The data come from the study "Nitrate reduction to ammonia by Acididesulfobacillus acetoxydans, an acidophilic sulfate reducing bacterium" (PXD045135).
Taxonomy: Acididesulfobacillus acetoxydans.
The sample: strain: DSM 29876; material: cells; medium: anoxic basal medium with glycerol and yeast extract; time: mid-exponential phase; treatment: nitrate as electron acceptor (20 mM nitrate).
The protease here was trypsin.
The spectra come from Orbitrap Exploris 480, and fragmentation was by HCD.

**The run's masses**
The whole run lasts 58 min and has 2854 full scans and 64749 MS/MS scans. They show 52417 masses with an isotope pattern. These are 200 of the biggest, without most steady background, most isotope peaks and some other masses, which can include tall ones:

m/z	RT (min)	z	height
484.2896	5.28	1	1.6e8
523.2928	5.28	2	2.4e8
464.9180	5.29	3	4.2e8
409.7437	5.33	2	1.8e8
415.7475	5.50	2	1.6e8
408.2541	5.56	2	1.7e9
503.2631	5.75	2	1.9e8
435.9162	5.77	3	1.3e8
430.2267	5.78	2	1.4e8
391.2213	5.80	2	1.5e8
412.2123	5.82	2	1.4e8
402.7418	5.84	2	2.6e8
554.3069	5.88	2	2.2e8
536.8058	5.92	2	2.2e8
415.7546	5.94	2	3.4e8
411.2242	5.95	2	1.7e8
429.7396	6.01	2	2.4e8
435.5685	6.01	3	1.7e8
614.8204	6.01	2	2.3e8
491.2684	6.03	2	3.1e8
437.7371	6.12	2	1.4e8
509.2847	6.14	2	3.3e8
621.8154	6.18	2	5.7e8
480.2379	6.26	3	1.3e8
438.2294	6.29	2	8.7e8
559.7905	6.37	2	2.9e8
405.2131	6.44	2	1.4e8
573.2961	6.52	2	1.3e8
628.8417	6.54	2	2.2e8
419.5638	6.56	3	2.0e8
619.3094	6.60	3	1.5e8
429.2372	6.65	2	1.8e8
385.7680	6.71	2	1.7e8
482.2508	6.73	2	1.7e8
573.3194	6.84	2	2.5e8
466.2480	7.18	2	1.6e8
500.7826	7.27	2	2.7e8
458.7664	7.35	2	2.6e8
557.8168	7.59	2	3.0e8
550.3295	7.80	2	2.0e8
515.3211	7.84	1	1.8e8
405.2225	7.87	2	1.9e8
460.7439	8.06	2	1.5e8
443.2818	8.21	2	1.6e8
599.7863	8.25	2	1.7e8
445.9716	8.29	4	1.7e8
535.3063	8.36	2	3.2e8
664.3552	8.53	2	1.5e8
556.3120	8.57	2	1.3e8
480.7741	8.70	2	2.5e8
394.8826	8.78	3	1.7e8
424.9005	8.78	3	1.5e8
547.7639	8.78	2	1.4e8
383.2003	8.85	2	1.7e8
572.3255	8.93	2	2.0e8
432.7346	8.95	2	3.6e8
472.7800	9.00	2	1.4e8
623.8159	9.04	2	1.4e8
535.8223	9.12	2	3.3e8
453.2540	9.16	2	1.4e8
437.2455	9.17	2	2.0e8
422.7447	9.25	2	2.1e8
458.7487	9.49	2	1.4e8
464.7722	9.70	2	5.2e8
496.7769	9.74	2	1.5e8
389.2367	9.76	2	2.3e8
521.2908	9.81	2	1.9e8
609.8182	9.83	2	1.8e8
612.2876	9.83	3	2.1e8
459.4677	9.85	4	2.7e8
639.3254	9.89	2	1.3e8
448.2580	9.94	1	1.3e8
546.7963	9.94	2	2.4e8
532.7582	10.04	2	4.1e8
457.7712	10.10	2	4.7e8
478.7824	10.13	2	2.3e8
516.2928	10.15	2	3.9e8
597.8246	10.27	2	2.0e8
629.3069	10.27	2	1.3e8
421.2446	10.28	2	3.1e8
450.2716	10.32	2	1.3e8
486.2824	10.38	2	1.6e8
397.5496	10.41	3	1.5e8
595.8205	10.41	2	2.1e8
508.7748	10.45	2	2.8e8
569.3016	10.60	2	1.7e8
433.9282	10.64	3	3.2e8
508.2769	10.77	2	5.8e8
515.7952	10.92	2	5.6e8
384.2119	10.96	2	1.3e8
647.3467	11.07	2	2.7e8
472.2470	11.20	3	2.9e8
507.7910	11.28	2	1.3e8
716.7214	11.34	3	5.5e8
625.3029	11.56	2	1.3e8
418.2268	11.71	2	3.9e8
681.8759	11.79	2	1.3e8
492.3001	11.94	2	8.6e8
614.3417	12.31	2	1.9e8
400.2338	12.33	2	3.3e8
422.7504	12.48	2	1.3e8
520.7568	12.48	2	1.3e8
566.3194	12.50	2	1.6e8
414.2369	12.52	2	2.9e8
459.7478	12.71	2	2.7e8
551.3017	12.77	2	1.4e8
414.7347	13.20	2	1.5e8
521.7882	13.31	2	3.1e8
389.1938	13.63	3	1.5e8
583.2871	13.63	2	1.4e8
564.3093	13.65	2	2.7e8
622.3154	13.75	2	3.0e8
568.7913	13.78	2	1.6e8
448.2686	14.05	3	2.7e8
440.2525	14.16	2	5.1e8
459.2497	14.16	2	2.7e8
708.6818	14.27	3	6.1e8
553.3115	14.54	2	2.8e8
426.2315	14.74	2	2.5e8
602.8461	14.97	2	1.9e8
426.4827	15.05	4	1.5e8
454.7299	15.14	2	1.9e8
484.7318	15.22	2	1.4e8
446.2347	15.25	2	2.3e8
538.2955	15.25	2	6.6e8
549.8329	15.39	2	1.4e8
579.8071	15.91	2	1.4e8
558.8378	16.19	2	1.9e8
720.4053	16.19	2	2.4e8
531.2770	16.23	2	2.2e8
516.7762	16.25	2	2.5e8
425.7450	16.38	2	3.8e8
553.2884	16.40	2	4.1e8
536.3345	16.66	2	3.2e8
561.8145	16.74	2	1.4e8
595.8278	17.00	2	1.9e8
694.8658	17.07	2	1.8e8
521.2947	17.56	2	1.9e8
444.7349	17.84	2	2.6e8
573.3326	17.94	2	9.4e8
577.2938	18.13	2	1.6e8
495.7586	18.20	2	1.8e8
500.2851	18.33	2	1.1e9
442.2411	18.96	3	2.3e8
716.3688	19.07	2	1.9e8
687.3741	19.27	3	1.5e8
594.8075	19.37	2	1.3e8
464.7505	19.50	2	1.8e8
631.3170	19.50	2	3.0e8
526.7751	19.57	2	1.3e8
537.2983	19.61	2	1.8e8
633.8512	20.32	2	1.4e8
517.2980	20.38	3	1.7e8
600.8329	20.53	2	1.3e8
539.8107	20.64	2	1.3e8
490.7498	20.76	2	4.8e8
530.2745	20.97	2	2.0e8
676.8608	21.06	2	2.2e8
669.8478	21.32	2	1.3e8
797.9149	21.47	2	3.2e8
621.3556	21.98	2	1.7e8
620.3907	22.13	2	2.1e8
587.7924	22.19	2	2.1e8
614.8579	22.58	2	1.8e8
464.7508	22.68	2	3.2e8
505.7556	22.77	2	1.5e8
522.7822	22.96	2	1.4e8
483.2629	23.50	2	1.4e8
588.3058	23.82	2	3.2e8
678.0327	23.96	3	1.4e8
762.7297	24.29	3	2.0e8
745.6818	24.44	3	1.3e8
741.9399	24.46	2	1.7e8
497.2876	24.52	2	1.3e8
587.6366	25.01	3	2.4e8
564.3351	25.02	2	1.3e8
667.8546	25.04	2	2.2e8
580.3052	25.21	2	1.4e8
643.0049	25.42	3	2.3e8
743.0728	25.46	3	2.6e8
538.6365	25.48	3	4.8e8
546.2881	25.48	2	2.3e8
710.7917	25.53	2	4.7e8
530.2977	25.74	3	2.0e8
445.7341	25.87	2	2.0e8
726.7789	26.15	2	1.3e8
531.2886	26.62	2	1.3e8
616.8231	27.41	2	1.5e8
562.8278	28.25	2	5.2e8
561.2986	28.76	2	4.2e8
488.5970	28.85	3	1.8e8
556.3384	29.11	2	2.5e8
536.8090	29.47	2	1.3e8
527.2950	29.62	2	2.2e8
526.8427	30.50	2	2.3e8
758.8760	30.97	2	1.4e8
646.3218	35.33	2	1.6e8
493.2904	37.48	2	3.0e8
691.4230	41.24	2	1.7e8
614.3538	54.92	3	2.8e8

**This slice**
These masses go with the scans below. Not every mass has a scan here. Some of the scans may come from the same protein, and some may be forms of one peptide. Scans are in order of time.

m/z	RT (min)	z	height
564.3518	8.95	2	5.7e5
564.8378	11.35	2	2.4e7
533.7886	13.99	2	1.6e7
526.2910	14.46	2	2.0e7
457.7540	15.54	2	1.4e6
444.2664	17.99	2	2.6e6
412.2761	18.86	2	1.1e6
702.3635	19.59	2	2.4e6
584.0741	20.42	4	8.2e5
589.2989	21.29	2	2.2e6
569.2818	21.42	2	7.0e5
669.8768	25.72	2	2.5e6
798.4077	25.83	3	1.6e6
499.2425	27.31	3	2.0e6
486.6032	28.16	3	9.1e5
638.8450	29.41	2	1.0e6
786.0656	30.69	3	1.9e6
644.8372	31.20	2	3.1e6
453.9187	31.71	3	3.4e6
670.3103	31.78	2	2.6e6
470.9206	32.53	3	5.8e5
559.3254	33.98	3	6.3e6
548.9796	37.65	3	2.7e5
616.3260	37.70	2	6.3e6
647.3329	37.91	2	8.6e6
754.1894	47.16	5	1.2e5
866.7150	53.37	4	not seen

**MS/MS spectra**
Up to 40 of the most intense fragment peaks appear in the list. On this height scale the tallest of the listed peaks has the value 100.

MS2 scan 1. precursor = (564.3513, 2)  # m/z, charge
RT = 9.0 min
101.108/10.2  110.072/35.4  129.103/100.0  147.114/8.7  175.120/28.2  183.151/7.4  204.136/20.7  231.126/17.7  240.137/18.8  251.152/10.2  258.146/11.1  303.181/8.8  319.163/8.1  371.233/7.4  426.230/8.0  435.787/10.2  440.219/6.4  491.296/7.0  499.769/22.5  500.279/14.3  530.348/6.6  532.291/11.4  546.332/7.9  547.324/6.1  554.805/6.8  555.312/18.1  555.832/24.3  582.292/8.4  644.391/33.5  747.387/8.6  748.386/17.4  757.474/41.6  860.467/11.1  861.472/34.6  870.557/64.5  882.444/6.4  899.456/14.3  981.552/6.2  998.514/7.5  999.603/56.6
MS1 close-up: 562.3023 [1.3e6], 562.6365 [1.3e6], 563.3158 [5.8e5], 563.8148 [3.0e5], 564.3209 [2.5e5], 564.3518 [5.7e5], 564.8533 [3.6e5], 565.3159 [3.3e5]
Best candidate: KELLNNLKR (confidence 99%)
Assignments: 101.108 (a1), 175.120 (y1), 240.137 (b2-H2O), 258.146 (b2), 371.233 (b3), 435.787 (y7(2+)), 491.296 (y8-H2O(2+)), 530.348 (y4), 555.832 (p-NH3(2+)), 644.391 (y5), 757.474 (y6), 870.557 (y7), 999.603 (y8)

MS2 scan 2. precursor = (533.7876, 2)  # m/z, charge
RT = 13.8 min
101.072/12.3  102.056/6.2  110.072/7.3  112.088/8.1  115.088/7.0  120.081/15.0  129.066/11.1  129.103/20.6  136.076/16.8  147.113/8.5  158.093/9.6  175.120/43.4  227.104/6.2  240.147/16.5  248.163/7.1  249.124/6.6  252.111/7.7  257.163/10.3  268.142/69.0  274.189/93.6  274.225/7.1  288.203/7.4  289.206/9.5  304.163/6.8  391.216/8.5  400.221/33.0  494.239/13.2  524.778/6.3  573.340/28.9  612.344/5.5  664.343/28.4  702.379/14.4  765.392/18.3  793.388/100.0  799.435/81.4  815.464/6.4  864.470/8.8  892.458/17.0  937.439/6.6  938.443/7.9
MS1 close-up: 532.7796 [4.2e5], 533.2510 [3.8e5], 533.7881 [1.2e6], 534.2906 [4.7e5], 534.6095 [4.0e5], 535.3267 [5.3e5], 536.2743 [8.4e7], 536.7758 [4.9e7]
Best candidate: [-17.0265]-QRPEGLEVR (confidence 99%)
Assignments: 101.072 (immonium Q), 102.056 (immonium E), 112.088 (immonium R-NH3), 158.093 (y1-NH3), 175.120 (y1), 227.104 (internal PE), 240.147 (a2), 257.163 (y2-NH3), 268.142 (b2), 274.189 (y2), 391.216 (y7-H2O(2+)), 400.221 (y7(2+)), 494.239 (b4), 524.778 (p-H2O(2+)), 573.340 (y5), 664.343 (b6), 702.379 (y6), 765.392 (a7), 793.388 (b7), 799.435 (y7), 892.458 (b8)

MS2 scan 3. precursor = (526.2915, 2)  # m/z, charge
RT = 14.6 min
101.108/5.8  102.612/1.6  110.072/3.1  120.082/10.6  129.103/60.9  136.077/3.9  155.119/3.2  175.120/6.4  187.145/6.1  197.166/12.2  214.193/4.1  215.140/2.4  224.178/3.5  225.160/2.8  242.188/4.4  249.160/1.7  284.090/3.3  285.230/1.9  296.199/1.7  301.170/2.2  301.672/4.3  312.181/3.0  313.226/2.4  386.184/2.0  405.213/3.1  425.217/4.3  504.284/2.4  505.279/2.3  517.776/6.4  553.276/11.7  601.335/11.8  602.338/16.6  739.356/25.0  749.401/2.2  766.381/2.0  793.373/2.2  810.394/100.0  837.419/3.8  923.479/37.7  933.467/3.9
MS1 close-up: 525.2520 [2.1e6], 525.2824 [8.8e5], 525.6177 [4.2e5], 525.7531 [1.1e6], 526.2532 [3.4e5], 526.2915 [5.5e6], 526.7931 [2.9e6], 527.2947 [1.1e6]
Best candidate: KIAWQYSR (confidence 99%)
Assignments: 101.108 (a1), 136.077 (immonium Y), 175.120 (y1), 214.193 (a2), 224.178 (b2-H2O), 225.160 (b2-NH3), 242.188 (b2), 285.230 (a3), 296.199 (b3-NH3), 313.226 (b3), 386.184 (internal AWQ), 425.217 (y3), 517.776 (p-NH3(2+)), 553.276 (y4), 739.356 (y5), 793.373 (y6-NH3), 810.394 (y6), 923.479 (y7)

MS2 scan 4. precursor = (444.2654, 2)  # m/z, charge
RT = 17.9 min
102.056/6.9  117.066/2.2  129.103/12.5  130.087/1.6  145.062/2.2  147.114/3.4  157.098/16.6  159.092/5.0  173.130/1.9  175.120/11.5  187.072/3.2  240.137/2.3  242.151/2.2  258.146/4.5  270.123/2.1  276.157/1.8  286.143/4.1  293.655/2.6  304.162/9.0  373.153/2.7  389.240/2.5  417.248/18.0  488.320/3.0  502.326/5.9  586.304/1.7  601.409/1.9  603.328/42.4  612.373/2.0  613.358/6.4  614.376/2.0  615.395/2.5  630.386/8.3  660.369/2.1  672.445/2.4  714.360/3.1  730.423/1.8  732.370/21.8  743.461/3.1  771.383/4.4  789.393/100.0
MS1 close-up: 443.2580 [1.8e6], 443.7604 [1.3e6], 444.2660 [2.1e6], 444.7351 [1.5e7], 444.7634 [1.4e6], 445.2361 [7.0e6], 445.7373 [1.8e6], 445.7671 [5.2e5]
Best candidate: GSIQLLEK (confidence 90%)
Assignments: 102.056 (immonium E), 117.066 (a2), 129.103 (y1-H2O), 130.087 (y1-NH3), 145.062 (b2), 147.114 (y1), 240.137 (b3-H2O), 258.146 (b3), 276.157 (y2), 389.240 (y3), 502.326 (y4), 612.373 (b6), 613.358 (y5-NH3), 630.386 (y5), 743.461 (y6)
Probable second peptide in the scan: VGEWIER/2 at m/z 444.73, with 157.098 (b2), 175.120 (y1), 286.143 (b3), 304.162 (y2), 417.248 (y3), 603.328 (y4), 732.370 (y5), 789.393 (y6)

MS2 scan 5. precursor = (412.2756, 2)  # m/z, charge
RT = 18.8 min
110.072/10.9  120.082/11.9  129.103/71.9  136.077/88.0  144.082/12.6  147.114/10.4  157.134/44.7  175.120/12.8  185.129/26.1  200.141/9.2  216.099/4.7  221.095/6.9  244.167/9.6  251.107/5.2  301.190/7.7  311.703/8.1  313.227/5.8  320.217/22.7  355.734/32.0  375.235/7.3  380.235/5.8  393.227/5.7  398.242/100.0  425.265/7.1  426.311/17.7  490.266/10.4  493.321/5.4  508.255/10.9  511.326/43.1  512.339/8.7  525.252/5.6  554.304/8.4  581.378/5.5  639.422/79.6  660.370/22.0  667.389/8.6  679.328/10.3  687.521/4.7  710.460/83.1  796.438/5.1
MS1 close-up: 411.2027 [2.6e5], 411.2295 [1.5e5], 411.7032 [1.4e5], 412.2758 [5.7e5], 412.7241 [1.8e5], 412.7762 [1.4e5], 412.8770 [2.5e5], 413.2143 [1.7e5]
Best candidate: LAKLPGPK (confidence 99%)
Assignments: 129.103 (y1-H2O), 147.114 (y1), 157.134 (a2), 185.129 (b2), 200.141 (internal AK), 244.167 (y2), 301.190 (y3), 311.703 (y6-NH3(2+)), 313.227 (b3), 320.217 (y6(2+)), 355.734 (y7(2+)), 380.235 (y4-H2O), 398.242 (y4), 426.311 (b4), 511.326 (y5), 639.422 (y6), 710.460 (y7)

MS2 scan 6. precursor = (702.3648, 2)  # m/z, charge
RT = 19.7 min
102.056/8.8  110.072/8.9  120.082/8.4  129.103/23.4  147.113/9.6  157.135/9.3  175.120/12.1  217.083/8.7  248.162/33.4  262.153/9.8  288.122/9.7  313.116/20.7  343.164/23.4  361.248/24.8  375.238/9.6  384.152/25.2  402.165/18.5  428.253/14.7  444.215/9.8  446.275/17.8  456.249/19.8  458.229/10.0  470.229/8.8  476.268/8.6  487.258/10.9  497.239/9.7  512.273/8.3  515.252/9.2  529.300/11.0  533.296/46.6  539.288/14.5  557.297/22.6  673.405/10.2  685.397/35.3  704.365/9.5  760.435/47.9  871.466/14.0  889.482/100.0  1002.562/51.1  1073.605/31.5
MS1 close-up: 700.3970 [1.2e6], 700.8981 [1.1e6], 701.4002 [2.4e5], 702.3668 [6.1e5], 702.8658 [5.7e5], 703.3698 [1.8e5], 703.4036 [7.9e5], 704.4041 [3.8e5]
Best candidate: GGSEAIESNIALSR (confidence 99%)
Assignments: 102.056 (immonium E), 175.120 (y1), 217.083 (internal SE), 262.153 (y2), 288.122 (internal SEA), 313.116 (b4-H2O), 375.238 (y3), 384.152 (b5-H2O), 402.165 (b5), 444.215 (internal IESN), 446.275 (y4), 487.258 (a6), 497.239 (b6-H2O), 515.252 (b6), 673.405 (y6), 760.435 (y7), 871.466 (y8-H2O), 889.482 (y8), 1002.562 (y9), 1073.605 (y10)

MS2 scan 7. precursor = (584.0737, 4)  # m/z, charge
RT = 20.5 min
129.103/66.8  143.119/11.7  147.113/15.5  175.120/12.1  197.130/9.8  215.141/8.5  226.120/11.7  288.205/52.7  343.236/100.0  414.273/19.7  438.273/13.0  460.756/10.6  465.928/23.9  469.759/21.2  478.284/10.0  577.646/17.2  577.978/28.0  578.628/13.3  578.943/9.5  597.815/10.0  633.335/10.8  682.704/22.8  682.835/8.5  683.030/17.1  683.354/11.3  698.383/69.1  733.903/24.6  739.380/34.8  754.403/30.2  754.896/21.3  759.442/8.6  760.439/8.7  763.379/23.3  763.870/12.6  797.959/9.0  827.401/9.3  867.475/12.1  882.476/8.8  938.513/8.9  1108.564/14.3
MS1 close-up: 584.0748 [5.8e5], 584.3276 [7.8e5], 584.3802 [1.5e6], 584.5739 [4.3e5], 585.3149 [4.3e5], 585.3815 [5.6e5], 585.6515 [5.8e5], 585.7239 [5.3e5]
Best candidate: ERAPEGVKAPETGLPERLDLR (confidence 90%)
Assignments: 175.120 (y1), 288.205 (y2), 460.756 (b9-H2O(2+)), 465.928 (y12(3+)), 469.759 (b9(2+)), 633.335 (b12(2+)), 682.704 (b19(3+)), 698.383 (y12(2+)), 733.903 (y13(2+)), 739.380 (b7), 797.959 (y14(2+)), 867.475 (b8), 938.513 (b9)

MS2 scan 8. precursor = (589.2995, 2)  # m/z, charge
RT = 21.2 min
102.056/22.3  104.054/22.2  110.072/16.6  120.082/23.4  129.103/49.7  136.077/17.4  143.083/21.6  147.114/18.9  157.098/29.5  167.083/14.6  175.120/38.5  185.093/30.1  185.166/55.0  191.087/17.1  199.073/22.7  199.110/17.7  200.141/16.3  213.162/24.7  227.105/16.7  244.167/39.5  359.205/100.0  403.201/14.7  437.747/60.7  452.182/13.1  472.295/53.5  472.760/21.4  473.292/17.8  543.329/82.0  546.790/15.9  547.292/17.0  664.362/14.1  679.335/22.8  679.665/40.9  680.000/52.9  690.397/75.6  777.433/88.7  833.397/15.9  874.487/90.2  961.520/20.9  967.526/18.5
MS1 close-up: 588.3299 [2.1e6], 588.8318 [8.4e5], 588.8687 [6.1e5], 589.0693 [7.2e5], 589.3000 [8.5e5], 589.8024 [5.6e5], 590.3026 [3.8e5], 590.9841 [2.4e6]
Best candidate: ESSPSFALPSR (confidence 99%)
Assignments: 102.056 (a1), 120.082 (immonium F), 157.098 (internal SP-CO), 167.083 (internal SP-H2O), 175.120 (y1), 185.093 (internal SP), 199.073 (b2-H2O), 359.205 (y3), 403.201 (internal PSFA), 437.747 (y8(2+)), 472.295 (y4), 543.329 (y5), 690.397 (y6), 777.433 (y7), 874.487 (y8), 961.520 (y9)

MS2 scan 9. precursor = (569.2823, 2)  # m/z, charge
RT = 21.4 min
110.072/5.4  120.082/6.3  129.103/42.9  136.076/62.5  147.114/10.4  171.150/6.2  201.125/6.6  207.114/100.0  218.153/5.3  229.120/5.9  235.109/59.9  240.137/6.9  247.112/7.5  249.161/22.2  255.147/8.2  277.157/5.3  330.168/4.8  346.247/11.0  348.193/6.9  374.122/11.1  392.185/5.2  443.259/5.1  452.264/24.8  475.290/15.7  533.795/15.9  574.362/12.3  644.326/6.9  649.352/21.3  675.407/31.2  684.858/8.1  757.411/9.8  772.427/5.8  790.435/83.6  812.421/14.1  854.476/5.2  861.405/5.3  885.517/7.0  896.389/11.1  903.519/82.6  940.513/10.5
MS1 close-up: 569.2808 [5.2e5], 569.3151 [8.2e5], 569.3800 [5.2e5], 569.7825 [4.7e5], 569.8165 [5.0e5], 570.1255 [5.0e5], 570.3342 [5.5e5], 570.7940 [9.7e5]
Best candidate: none found

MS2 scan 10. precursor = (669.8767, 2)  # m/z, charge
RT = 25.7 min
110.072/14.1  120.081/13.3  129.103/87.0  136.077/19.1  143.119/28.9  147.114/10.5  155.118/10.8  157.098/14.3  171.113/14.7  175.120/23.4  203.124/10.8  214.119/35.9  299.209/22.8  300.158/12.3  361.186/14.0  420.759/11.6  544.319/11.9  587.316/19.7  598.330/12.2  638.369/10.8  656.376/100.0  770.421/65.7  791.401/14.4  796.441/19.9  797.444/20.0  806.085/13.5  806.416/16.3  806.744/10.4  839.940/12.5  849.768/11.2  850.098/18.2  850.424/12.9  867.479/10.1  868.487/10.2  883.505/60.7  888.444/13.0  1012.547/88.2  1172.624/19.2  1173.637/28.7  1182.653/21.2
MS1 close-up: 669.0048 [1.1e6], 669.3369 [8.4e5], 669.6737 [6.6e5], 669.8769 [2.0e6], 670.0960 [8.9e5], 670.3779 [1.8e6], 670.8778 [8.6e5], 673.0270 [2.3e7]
Best candidate: GVGIELNPVVADR (confidence 99%)
Assignments: 129.103 (a2), 143.119 (internal GI-CO), 157.098 (b2), 171.113 (internal GI), 175.120 (y1), 214.119 (b3), 300.158 (internal GIE), 361.186 (y3), 638.369 (y6-H2O), 656.376 (y6), 770.421 (y7), 883.505 (y8), 1012.547 (y9), 1182.653 (y11)

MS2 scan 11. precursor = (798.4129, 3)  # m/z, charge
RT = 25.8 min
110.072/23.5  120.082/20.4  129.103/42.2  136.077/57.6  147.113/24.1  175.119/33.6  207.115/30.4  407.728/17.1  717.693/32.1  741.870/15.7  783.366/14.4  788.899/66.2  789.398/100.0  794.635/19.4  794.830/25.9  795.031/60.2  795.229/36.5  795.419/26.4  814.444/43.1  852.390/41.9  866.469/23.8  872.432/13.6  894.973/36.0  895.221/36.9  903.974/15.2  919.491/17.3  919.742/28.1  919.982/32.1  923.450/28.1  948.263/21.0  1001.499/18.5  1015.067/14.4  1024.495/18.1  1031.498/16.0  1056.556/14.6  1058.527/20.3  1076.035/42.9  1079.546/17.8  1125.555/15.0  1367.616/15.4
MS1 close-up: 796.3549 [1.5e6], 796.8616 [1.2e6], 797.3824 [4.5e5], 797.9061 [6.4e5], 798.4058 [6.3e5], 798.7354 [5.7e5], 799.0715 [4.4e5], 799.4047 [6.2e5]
Best candidate: no confident match

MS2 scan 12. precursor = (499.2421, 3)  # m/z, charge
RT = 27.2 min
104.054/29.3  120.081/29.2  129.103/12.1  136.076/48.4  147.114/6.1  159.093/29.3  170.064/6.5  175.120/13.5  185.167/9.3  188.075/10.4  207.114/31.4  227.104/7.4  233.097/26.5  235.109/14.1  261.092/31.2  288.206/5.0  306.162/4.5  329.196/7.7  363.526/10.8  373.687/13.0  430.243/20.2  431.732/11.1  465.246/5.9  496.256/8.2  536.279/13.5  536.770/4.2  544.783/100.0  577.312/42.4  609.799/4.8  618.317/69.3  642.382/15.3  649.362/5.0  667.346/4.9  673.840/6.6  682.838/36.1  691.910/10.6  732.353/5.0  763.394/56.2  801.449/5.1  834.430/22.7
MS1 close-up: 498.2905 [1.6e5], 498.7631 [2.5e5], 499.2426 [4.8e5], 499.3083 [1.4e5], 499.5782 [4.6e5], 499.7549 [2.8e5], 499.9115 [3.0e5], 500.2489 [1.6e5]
Best candidate: MEFPELTEMGRR (confidence 99%)
Assignments: 104.054 (immonium M), 120.081 (immonium F), 175.120 (y1), 227.104 (internal PE), 233.097 (a2), 261.092 (b2), 363.526 (y9(3+)), 431.732 (y7(2+)), 496.256 (y8(2+)), 544.783 (y9(2+)), 609.799 (y10-NH3(2+)), 618.317 (y10(2+)), 673.840 (y11-H2O(2+)), 682.838 (y11(2+)), 732.353 (y6-NH3)

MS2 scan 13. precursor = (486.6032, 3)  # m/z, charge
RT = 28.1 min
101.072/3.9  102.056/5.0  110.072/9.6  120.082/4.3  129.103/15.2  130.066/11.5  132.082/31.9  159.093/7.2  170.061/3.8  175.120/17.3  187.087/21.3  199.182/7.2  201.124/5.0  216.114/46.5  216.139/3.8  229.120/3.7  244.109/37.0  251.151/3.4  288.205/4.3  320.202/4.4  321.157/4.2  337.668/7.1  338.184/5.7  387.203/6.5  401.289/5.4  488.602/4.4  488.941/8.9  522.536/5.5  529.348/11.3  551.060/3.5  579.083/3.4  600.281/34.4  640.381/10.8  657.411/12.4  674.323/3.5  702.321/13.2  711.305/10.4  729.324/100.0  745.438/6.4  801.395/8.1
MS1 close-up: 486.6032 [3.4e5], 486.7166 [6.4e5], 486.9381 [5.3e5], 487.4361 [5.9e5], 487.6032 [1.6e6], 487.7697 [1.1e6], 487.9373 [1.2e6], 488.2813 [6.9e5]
Best candidate: TEREWVQQLLR (confidence 99%)
Assignments: 101.072 (immonium Q), 102.056 (immonium E), 159.093 (immonium W), 175.120 (y1), 288.205 (y2), 387.203 (b3), 401.289 (y3), 529.348 (y4), 640.381 (y5-NH3), 657.411 (y5), 702.321 (b5), 801.395 (b6)

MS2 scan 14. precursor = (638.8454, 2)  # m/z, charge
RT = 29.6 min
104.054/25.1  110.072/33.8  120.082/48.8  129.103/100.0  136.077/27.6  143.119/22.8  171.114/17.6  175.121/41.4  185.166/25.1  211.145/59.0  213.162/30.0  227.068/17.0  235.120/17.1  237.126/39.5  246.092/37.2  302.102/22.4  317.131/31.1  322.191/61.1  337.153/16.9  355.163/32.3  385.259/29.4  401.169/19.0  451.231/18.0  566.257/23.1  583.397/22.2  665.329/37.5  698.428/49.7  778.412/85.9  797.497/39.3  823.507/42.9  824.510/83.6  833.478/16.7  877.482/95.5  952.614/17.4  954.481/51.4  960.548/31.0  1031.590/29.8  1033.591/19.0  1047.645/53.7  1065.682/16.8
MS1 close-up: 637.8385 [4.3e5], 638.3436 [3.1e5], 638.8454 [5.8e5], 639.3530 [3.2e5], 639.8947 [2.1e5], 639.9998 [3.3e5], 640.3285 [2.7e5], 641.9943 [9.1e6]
Best candidate: MNAYVDVVIPR (confidence 99%)
Assignments: 104.054 (immonium M), 136.077 (immonium Y), 175.121 (y1), 246.092 (b2), 317.131 (b3), 385.259 (y3), 583.397 (y5), 698.428 (y6), 797.497 (y7), 960.548 (y8), 1031.590 (y9)
Probable second peptide in the scan: EDGVVLVDFER/2 at m/z 639.33, with 302.102 (b3), 401.169 (b4), 451.231 (y3), 566.257 (y4), 665.329 (y5), 778.412 (y6), 877.482 (y7)

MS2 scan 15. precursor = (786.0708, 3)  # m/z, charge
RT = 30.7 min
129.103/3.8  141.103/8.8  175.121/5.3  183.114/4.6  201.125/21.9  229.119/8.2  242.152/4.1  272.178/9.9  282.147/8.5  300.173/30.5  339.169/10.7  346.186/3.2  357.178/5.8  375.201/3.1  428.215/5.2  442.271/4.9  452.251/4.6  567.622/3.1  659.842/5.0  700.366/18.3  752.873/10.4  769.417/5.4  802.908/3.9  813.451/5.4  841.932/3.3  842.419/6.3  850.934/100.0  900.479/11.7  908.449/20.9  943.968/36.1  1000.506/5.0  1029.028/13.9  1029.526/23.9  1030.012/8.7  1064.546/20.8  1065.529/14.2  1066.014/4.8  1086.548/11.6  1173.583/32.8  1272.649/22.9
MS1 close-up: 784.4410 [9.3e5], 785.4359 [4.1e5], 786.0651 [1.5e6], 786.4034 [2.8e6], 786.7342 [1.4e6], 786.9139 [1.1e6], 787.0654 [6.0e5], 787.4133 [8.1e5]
Best candidate: EVAGLADPVGEGEFWSRPNGLR (confidence 90%)
Assignments: 175.121 (y1), 201.125 (a2), 229.119 (b2), 242.152 (internal AGL), 282.147 (b3-H2O), 339.169 (b4-H2O), 357.178 (b4), 452.251 (b5-H2O), 659.842 (y11(2+)), 752.873 (y13(2+)), 841.932 (y15-H2O(2+)), 842.419 (y15-NH3(2+)), 850.934 (y15(2+)), 908.449 (y16(2+)), 943.968 (y17(2+)), 1000.506 (y18(2+)), 1029.028 (y19(2+)), 1029.526 (y19(2+)+i), 1064.546 (y20(2+))

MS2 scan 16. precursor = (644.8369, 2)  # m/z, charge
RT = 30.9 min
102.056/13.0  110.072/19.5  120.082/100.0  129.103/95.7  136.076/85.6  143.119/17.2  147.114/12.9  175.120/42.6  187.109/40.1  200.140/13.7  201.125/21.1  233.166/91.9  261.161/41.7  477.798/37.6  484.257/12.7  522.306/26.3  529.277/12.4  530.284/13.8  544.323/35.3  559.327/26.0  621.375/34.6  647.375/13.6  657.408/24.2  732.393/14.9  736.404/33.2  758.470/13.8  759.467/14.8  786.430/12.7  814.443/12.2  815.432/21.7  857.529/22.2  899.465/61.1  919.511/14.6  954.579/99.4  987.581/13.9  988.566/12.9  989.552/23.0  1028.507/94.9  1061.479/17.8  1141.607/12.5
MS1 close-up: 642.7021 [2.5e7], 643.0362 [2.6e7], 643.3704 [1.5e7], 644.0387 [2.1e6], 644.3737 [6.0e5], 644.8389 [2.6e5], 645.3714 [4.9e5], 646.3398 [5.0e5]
Best candidate: FLEYDVALYR (confidence 99%)
Assignments: 102.056 (immonium E), 120.082 (immonium F), 136.076 (immonium Y), 175.120 (y1), 233.166 (a2), 261.161 (b2), 522.306 (y4), 621.375 (y5), 736.404 (y6), 899.465 (y7), 1028.507 (y8)
Probable second peptide in the scan: ATYPSLLGLAGAR/2 at m/z 645.37, with 544.323 (y6), 657.408 (y7), 857.529 (y9), 954.579 (y10)

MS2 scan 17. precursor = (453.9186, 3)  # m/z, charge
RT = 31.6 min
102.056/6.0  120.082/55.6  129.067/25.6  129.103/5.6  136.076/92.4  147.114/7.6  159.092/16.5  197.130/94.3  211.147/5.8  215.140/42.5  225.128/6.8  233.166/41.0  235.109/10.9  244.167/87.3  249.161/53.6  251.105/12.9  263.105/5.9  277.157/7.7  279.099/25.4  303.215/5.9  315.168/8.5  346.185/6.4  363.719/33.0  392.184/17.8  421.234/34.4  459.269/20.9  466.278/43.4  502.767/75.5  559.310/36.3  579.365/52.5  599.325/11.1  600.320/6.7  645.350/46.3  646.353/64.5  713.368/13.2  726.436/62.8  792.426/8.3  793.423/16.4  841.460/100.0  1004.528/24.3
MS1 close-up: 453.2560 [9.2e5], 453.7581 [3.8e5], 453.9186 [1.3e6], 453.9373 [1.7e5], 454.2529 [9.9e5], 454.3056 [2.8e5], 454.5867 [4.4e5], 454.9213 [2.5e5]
Best candidate: EILYDFLYRK (confidence 99%)
Assignments: 102.056 (a1), 120.082 (immonium F), 129.103 (y1-H2O), 136.076 (immonium Y), 147.114 (y1), 215.140 (a2), 225.128 (b2-H2O), 235.109 (internal DF-CO), 249.161 (internal LY-CO), 251.105 (internal YD-CO), 263.105 (internal DF), 277.157 (internal LY), 279.099 (internal YD), 303.215 (y2), 363.719 (y5(2+)), 392.184 (internal LYD), 421.234 (y6(2+)), 466.278 (y3), 502.767 (y7(2+)), 559.310 (y8(2+)), 579.365 (y4), 726.436 (y5), 841.460 (y6), 1004.528 (y7)
Probable second peptide in the scan: LFWLNGR/2 at m/z 453.26, with 346.185 (y3), 459.269 (y4), 645.350 (y5), 792.426 (y6)

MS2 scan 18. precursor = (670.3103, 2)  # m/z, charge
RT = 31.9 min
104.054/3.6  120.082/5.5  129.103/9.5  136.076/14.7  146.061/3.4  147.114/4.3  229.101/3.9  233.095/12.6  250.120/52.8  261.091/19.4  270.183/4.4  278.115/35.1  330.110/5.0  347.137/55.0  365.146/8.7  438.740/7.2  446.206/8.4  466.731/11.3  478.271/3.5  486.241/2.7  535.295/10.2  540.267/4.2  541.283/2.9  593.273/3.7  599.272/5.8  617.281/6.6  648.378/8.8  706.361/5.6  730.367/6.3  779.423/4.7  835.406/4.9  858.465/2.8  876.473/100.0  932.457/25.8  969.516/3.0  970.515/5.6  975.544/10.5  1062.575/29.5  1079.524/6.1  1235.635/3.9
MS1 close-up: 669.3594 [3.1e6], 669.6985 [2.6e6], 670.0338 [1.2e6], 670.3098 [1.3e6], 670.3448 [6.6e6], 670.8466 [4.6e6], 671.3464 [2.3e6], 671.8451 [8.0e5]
Relative to scan 12, the neutral mass is about 156.10 Da lighter. Recurring here: scan 12's b2. Shifted by that mass, divided by the ion's charge: that scan's y9(2+) to 466.731 (y8(2+) here), y10(2+) to 540.267 (y9(2+) here).
Best candidate: MEFPELTEMGR (confidence 99%)
Assignments: 104.054 (immonium M), 120.082 (immonium F), 233.095 (a2), 261.091 (b2), 466.731 (y8(2+)), 540.267 (y9(2+)), 593.273 (y5), 706.361 (y6), 835.406 (y7), 932.457 (y8), 1079.524 (y9)
Probable second peptide in the scan: NYSVPMIGSMIK/2 at m/z 670.34, with 147.114 (y1), 278.115 (b2), 365.146 (b3), 478.271 (y4), 535.295 (y5), 648.378 (y6), 779.423 (y7), 876.473 (y8), 975.544 (y9), 1062.575 (y10)

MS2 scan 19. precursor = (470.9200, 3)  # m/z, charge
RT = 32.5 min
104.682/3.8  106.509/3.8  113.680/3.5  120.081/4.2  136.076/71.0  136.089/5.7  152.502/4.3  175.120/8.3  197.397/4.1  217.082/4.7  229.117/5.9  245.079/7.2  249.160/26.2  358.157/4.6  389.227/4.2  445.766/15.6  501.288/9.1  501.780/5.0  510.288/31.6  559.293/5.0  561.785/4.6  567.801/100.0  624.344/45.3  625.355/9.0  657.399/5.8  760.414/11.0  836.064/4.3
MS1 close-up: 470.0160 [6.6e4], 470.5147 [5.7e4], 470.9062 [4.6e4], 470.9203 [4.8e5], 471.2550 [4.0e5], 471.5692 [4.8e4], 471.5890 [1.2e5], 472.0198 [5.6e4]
Best candidate: YLDELGEFLRR (confidence 99%)
Assignments: 120.081 (immonium F), 136.076 (immonium Y), 175.120 (y1), 217.082 (internal DE-CO), 229.117 (internal LD), 245.079 (internal DE), 249.160 (a2), 389.227 (y6(2+)), 445.766 (y7(2+)), 501.288 (y8-H2O(2+)), 510.288 (y8(2+)), 559.293 (y9-NH3(2+)), 567.801 (y9(2+)), 624.344 (y10(2+)), 760.414 (y6-NH3)

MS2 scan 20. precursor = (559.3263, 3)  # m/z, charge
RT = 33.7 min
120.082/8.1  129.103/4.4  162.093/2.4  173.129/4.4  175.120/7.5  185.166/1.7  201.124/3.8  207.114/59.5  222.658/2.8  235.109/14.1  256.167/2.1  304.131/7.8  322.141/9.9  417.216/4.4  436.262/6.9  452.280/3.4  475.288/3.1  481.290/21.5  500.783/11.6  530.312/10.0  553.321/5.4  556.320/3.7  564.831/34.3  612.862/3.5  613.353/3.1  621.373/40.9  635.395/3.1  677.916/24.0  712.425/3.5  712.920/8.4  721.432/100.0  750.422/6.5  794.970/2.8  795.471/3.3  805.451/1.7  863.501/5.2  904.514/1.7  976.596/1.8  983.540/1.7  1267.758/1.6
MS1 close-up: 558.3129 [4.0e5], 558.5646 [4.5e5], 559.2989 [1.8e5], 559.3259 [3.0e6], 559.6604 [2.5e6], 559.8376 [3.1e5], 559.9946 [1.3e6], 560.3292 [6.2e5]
Best candidate: SFSLLKEIQGELRR (confidence 99%)
Assignments: 120.082 (immonium F), 173.129 (internal SL-CO), 175.120 (y1), 201.124 (internal SL), 207.114 (a2), 222.658 (y3(2+)), 235.109 (b2), 304.131 (b3-H2O), 322.141 (b3), 417.216 (b4-H2O), 436.262 (y7(2+)), 452.280 (y11(3+)), 481.290 (y12(3+)), 500.783 (y8(2+)), 530.312 (y13(3+)), 553.321 (p-H2O(3+)), 556.320 (y4-NH3), 564.831 (y9(2+)), 612.862 (y10-NH3(2+)), 621.373 (y10(2+)), 677.916 (y11(2+)), 712.425 (y12-H2O(2+)), 712.920 (y12-NH3(2+)), 721.432 (y12(2+)), 794.970 (y13(2+)), 795.471 (y13(2+)+i), 805.451 (b7), 983.540 (y8-NH3)
Probable second peptide in the scan: AALLDYALLR/2 at m/z 559.84, with 256.167 (b3), 635.395 (y5), 750.422 (y6), 863.501 (y7)

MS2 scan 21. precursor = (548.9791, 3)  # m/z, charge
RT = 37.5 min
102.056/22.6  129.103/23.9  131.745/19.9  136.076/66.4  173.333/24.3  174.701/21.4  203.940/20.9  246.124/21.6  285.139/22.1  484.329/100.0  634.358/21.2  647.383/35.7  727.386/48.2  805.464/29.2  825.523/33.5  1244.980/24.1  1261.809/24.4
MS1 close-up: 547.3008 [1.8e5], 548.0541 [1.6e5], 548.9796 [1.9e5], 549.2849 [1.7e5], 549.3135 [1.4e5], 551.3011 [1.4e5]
Best candidate: HFLTLDLSAYPLVR (confidence 90%)
Assignments: 136.076 (immonium Y), 285.139 (b2), 484.329 (y4), 727.386 (b6), 805.464 (y7)

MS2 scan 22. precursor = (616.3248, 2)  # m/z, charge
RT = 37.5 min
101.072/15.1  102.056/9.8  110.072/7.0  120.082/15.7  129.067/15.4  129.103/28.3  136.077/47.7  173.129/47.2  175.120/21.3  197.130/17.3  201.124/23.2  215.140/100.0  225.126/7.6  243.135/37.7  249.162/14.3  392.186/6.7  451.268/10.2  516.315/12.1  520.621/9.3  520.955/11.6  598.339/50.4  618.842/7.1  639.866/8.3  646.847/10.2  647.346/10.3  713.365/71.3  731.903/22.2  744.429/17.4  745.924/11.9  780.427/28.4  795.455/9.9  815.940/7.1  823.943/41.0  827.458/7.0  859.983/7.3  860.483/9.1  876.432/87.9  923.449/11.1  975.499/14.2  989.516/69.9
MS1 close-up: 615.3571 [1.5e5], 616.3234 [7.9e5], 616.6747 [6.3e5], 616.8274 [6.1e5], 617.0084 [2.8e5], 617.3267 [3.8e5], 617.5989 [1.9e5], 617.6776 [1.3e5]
Relative to scan 17, the neutral mass is about 128.10 Da lighter. Shifted by that mass: scan 17's y2 to 175.120 (y1 here), y4 to 451.268 (y3 here), y5 to 598.339 (y4 here), y6 to 713.365 (y5 here), y7 to 876.432 (y6 here).
Best candidate: EILYDFLYR (confidence 99%)
Assignments: 102.056 (a1), 120.082 (immonium F), 136.077 (immonium Y), 175.120 (y1), 215.140 (a2), 225.126 (b2-H2O), 243.135 (b2), 392.186 (internal LYD), 451.268 (y3), 598.339 (y4), 713.365 (y5), 876.432 (y6), 989.516 (y7)

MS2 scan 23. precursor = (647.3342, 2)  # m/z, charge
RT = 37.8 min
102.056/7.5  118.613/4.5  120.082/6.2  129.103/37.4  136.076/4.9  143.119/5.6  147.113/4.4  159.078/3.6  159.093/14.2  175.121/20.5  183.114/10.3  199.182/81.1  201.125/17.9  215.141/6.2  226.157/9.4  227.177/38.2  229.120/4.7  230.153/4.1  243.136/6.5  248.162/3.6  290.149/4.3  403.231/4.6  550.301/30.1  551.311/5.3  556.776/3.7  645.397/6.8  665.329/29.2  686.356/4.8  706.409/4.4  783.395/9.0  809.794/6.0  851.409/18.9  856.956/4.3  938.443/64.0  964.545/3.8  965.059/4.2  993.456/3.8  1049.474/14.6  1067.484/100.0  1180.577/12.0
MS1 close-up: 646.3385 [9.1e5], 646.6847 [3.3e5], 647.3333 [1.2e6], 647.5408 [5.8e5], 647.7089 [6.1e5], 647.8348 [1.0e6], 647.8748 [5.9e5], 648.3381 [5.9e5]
Best candidate: LLESWDFLDR (confidence 99%)
Assignments: 102.056 (immonium E), 120.082 (immonium F), 159.093 (immonium W), 175.121 (y1), 199.182 (a2), 201.125 (internal LD-CO), 215.141 (internal LE-CO), 227.177 (b2), 229.120 (internal LD), 243.136 (internal LE), 290.149 (y2), 403.231 (y3), 550.301 (y4), 665.329 (y5), 851.409 (y6), 938.443 (y7), 1049.474 (y8-H2O), 1067.484 (y8), 1180.577 (y9)

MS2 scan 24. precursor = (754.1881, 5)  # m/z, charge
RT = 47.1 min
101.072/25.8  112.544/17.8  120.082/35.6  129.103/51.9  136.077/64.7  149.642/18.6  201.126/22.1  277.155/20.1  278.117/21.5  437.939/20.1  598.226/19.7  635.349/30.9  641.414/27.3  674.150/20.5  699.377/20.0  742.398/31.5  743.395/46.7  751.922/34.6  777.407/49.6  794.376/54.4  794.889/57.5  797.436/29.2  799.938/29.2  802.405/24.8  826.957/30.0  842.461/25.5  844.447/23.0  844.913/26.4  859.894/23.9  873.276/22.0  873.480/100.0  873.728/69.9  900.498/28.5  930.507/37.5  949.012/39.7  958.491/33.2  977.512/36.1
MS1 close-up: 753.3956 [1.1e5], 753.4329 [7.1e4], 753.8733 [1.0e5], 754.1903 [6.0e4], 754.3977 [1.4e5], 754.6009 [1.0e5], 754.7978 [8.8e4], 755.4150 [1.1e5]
Best candidate: none found

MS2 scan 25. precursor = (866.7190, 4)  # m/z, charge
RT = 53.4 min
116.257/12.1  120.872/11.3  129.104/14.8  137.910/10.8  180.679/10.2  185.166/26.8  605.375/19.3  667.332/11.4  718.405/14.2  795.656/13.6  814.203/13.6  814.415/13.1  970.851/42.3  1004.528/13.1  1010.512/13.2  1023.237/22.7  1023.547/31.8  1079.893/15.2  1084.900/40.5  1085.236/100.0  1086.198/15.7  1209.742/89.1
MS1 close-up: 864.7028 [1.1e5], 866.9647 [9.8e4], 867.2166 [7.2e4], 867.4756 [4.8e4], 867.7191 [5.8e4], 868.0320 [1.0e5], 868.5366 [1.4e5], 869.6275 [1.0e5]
Best candidate: not identified

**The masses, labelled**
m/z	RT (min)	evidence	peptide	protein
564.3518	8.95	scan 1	KELLNNLKR	Methyltransferase domain protein (A0A8S0WLH5)
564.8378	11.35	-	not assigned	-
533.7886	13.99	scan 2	[-17.0265]-QRPEGLEVR	Asp23 family (A0A8S0W8V8)
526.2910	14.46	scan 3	KIAWQYSR	Uroporphyrinogen decarboxylase (URO-D) (A0A8S0X5Z3)
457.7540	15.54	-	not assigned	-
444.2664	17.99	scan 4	GSIQLLEK	proA
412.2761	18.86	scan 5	LAKLPGPK	Uroporphyrinogen decarboxylase (URO-D) (A0A8S0X5Z3)
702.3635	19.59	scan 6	GGSEAIESNIALSR	proA
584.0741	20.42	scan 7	ERAPEGVKAPETGLPERLDLR	Cd(2+)-exporting ATPase (A0A8S0X3Z8)
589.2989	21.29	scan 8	ESSPSFALPSR	Asp23 family (A0A8S0W8V8)
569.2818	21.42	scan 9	not assigned	-
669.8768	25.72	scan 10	GVGIELNPVVADR	Methyltransferase domain protein (A0A8S0WLH5)
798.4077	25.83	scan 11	not assigned	-
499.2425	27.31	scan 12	MEFPELTEMGRR	proA
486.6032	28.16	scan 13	TEREWVQQLLR	proA
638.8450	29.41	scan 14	MNAYVDVVIPR	proA
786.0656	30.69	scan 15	EVAGLADPVGEGEFWSRPNGLR	proA
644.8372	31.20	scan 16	FLEYDVALYR	Rpn family recombination-promoting nuclease/putative transposase (A0A8S0X2Z1)
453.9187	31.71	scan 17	EILYDFLYRK	Uroporphyrinogen decarboxylase (URO-D) (A0A8S0X5Z3)
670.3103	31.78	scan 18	MEFPELTEMGR	proA
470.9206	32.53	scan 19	YLDELGEFLRR	Uroporphyrinogen decarboxylase (URO-D) (A0A8S0X5Z3)
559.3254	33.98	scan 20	SFSLLKEIQGELRR	Uroporphyrinogen decarboxylase (URO-D) (A0A8S0X5Z3)
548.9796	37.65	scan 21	HFLTLDLSAYPLVR	Uroporphyrinogen decarboxylase (URO-D) (A0A8S0X5Z3)
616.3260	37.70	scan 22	EILYDFLYR	Uroporphyrinogen decarboxylase (URO-D) (A0A8S0X5Z3)
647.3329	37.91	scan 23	LLESWDFLDR	Uroporphyrinogen decarboxylase (URO-D) (A0A8S0X5Z3)
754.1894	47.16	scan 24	not assigned	-
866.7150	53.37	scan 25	not assigned	-

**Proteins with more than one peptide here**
- Scans 1 and 10: 2 peptides of Methyltransferase domain protein (DEACI_0410, A0A8S0WLH5). These scans cover residues 185-197 and 244-252 of its 336 residues.
- Scans 2 and 8: 2 peptides of Asp23 family (DEACI_2503, A0A8S0W8V8). These scans cover residues 65-75 and 109-117 of its 170 residues.
- Scans 3, 5, 17, 19, 20, 21, 22 and 23: 8 peptides of Uroporphyrinogen decarboxylase (URO-D) (DEACI_2562, A0A8S0X5Z3). These scans cover residues 105-118, 147-163, 203-210, 245-255, 283-292 and 325-338 of its 347 residues.
- Scans 4, 6, 12, 13, 14, 15 and 18: 7 peptides of Gamma-glutamyl phosphate reductase (proA, A0A8S0WG84). These scans cover residues 1-12, 86-107, 147-160 and 174-203 of its 415 residues.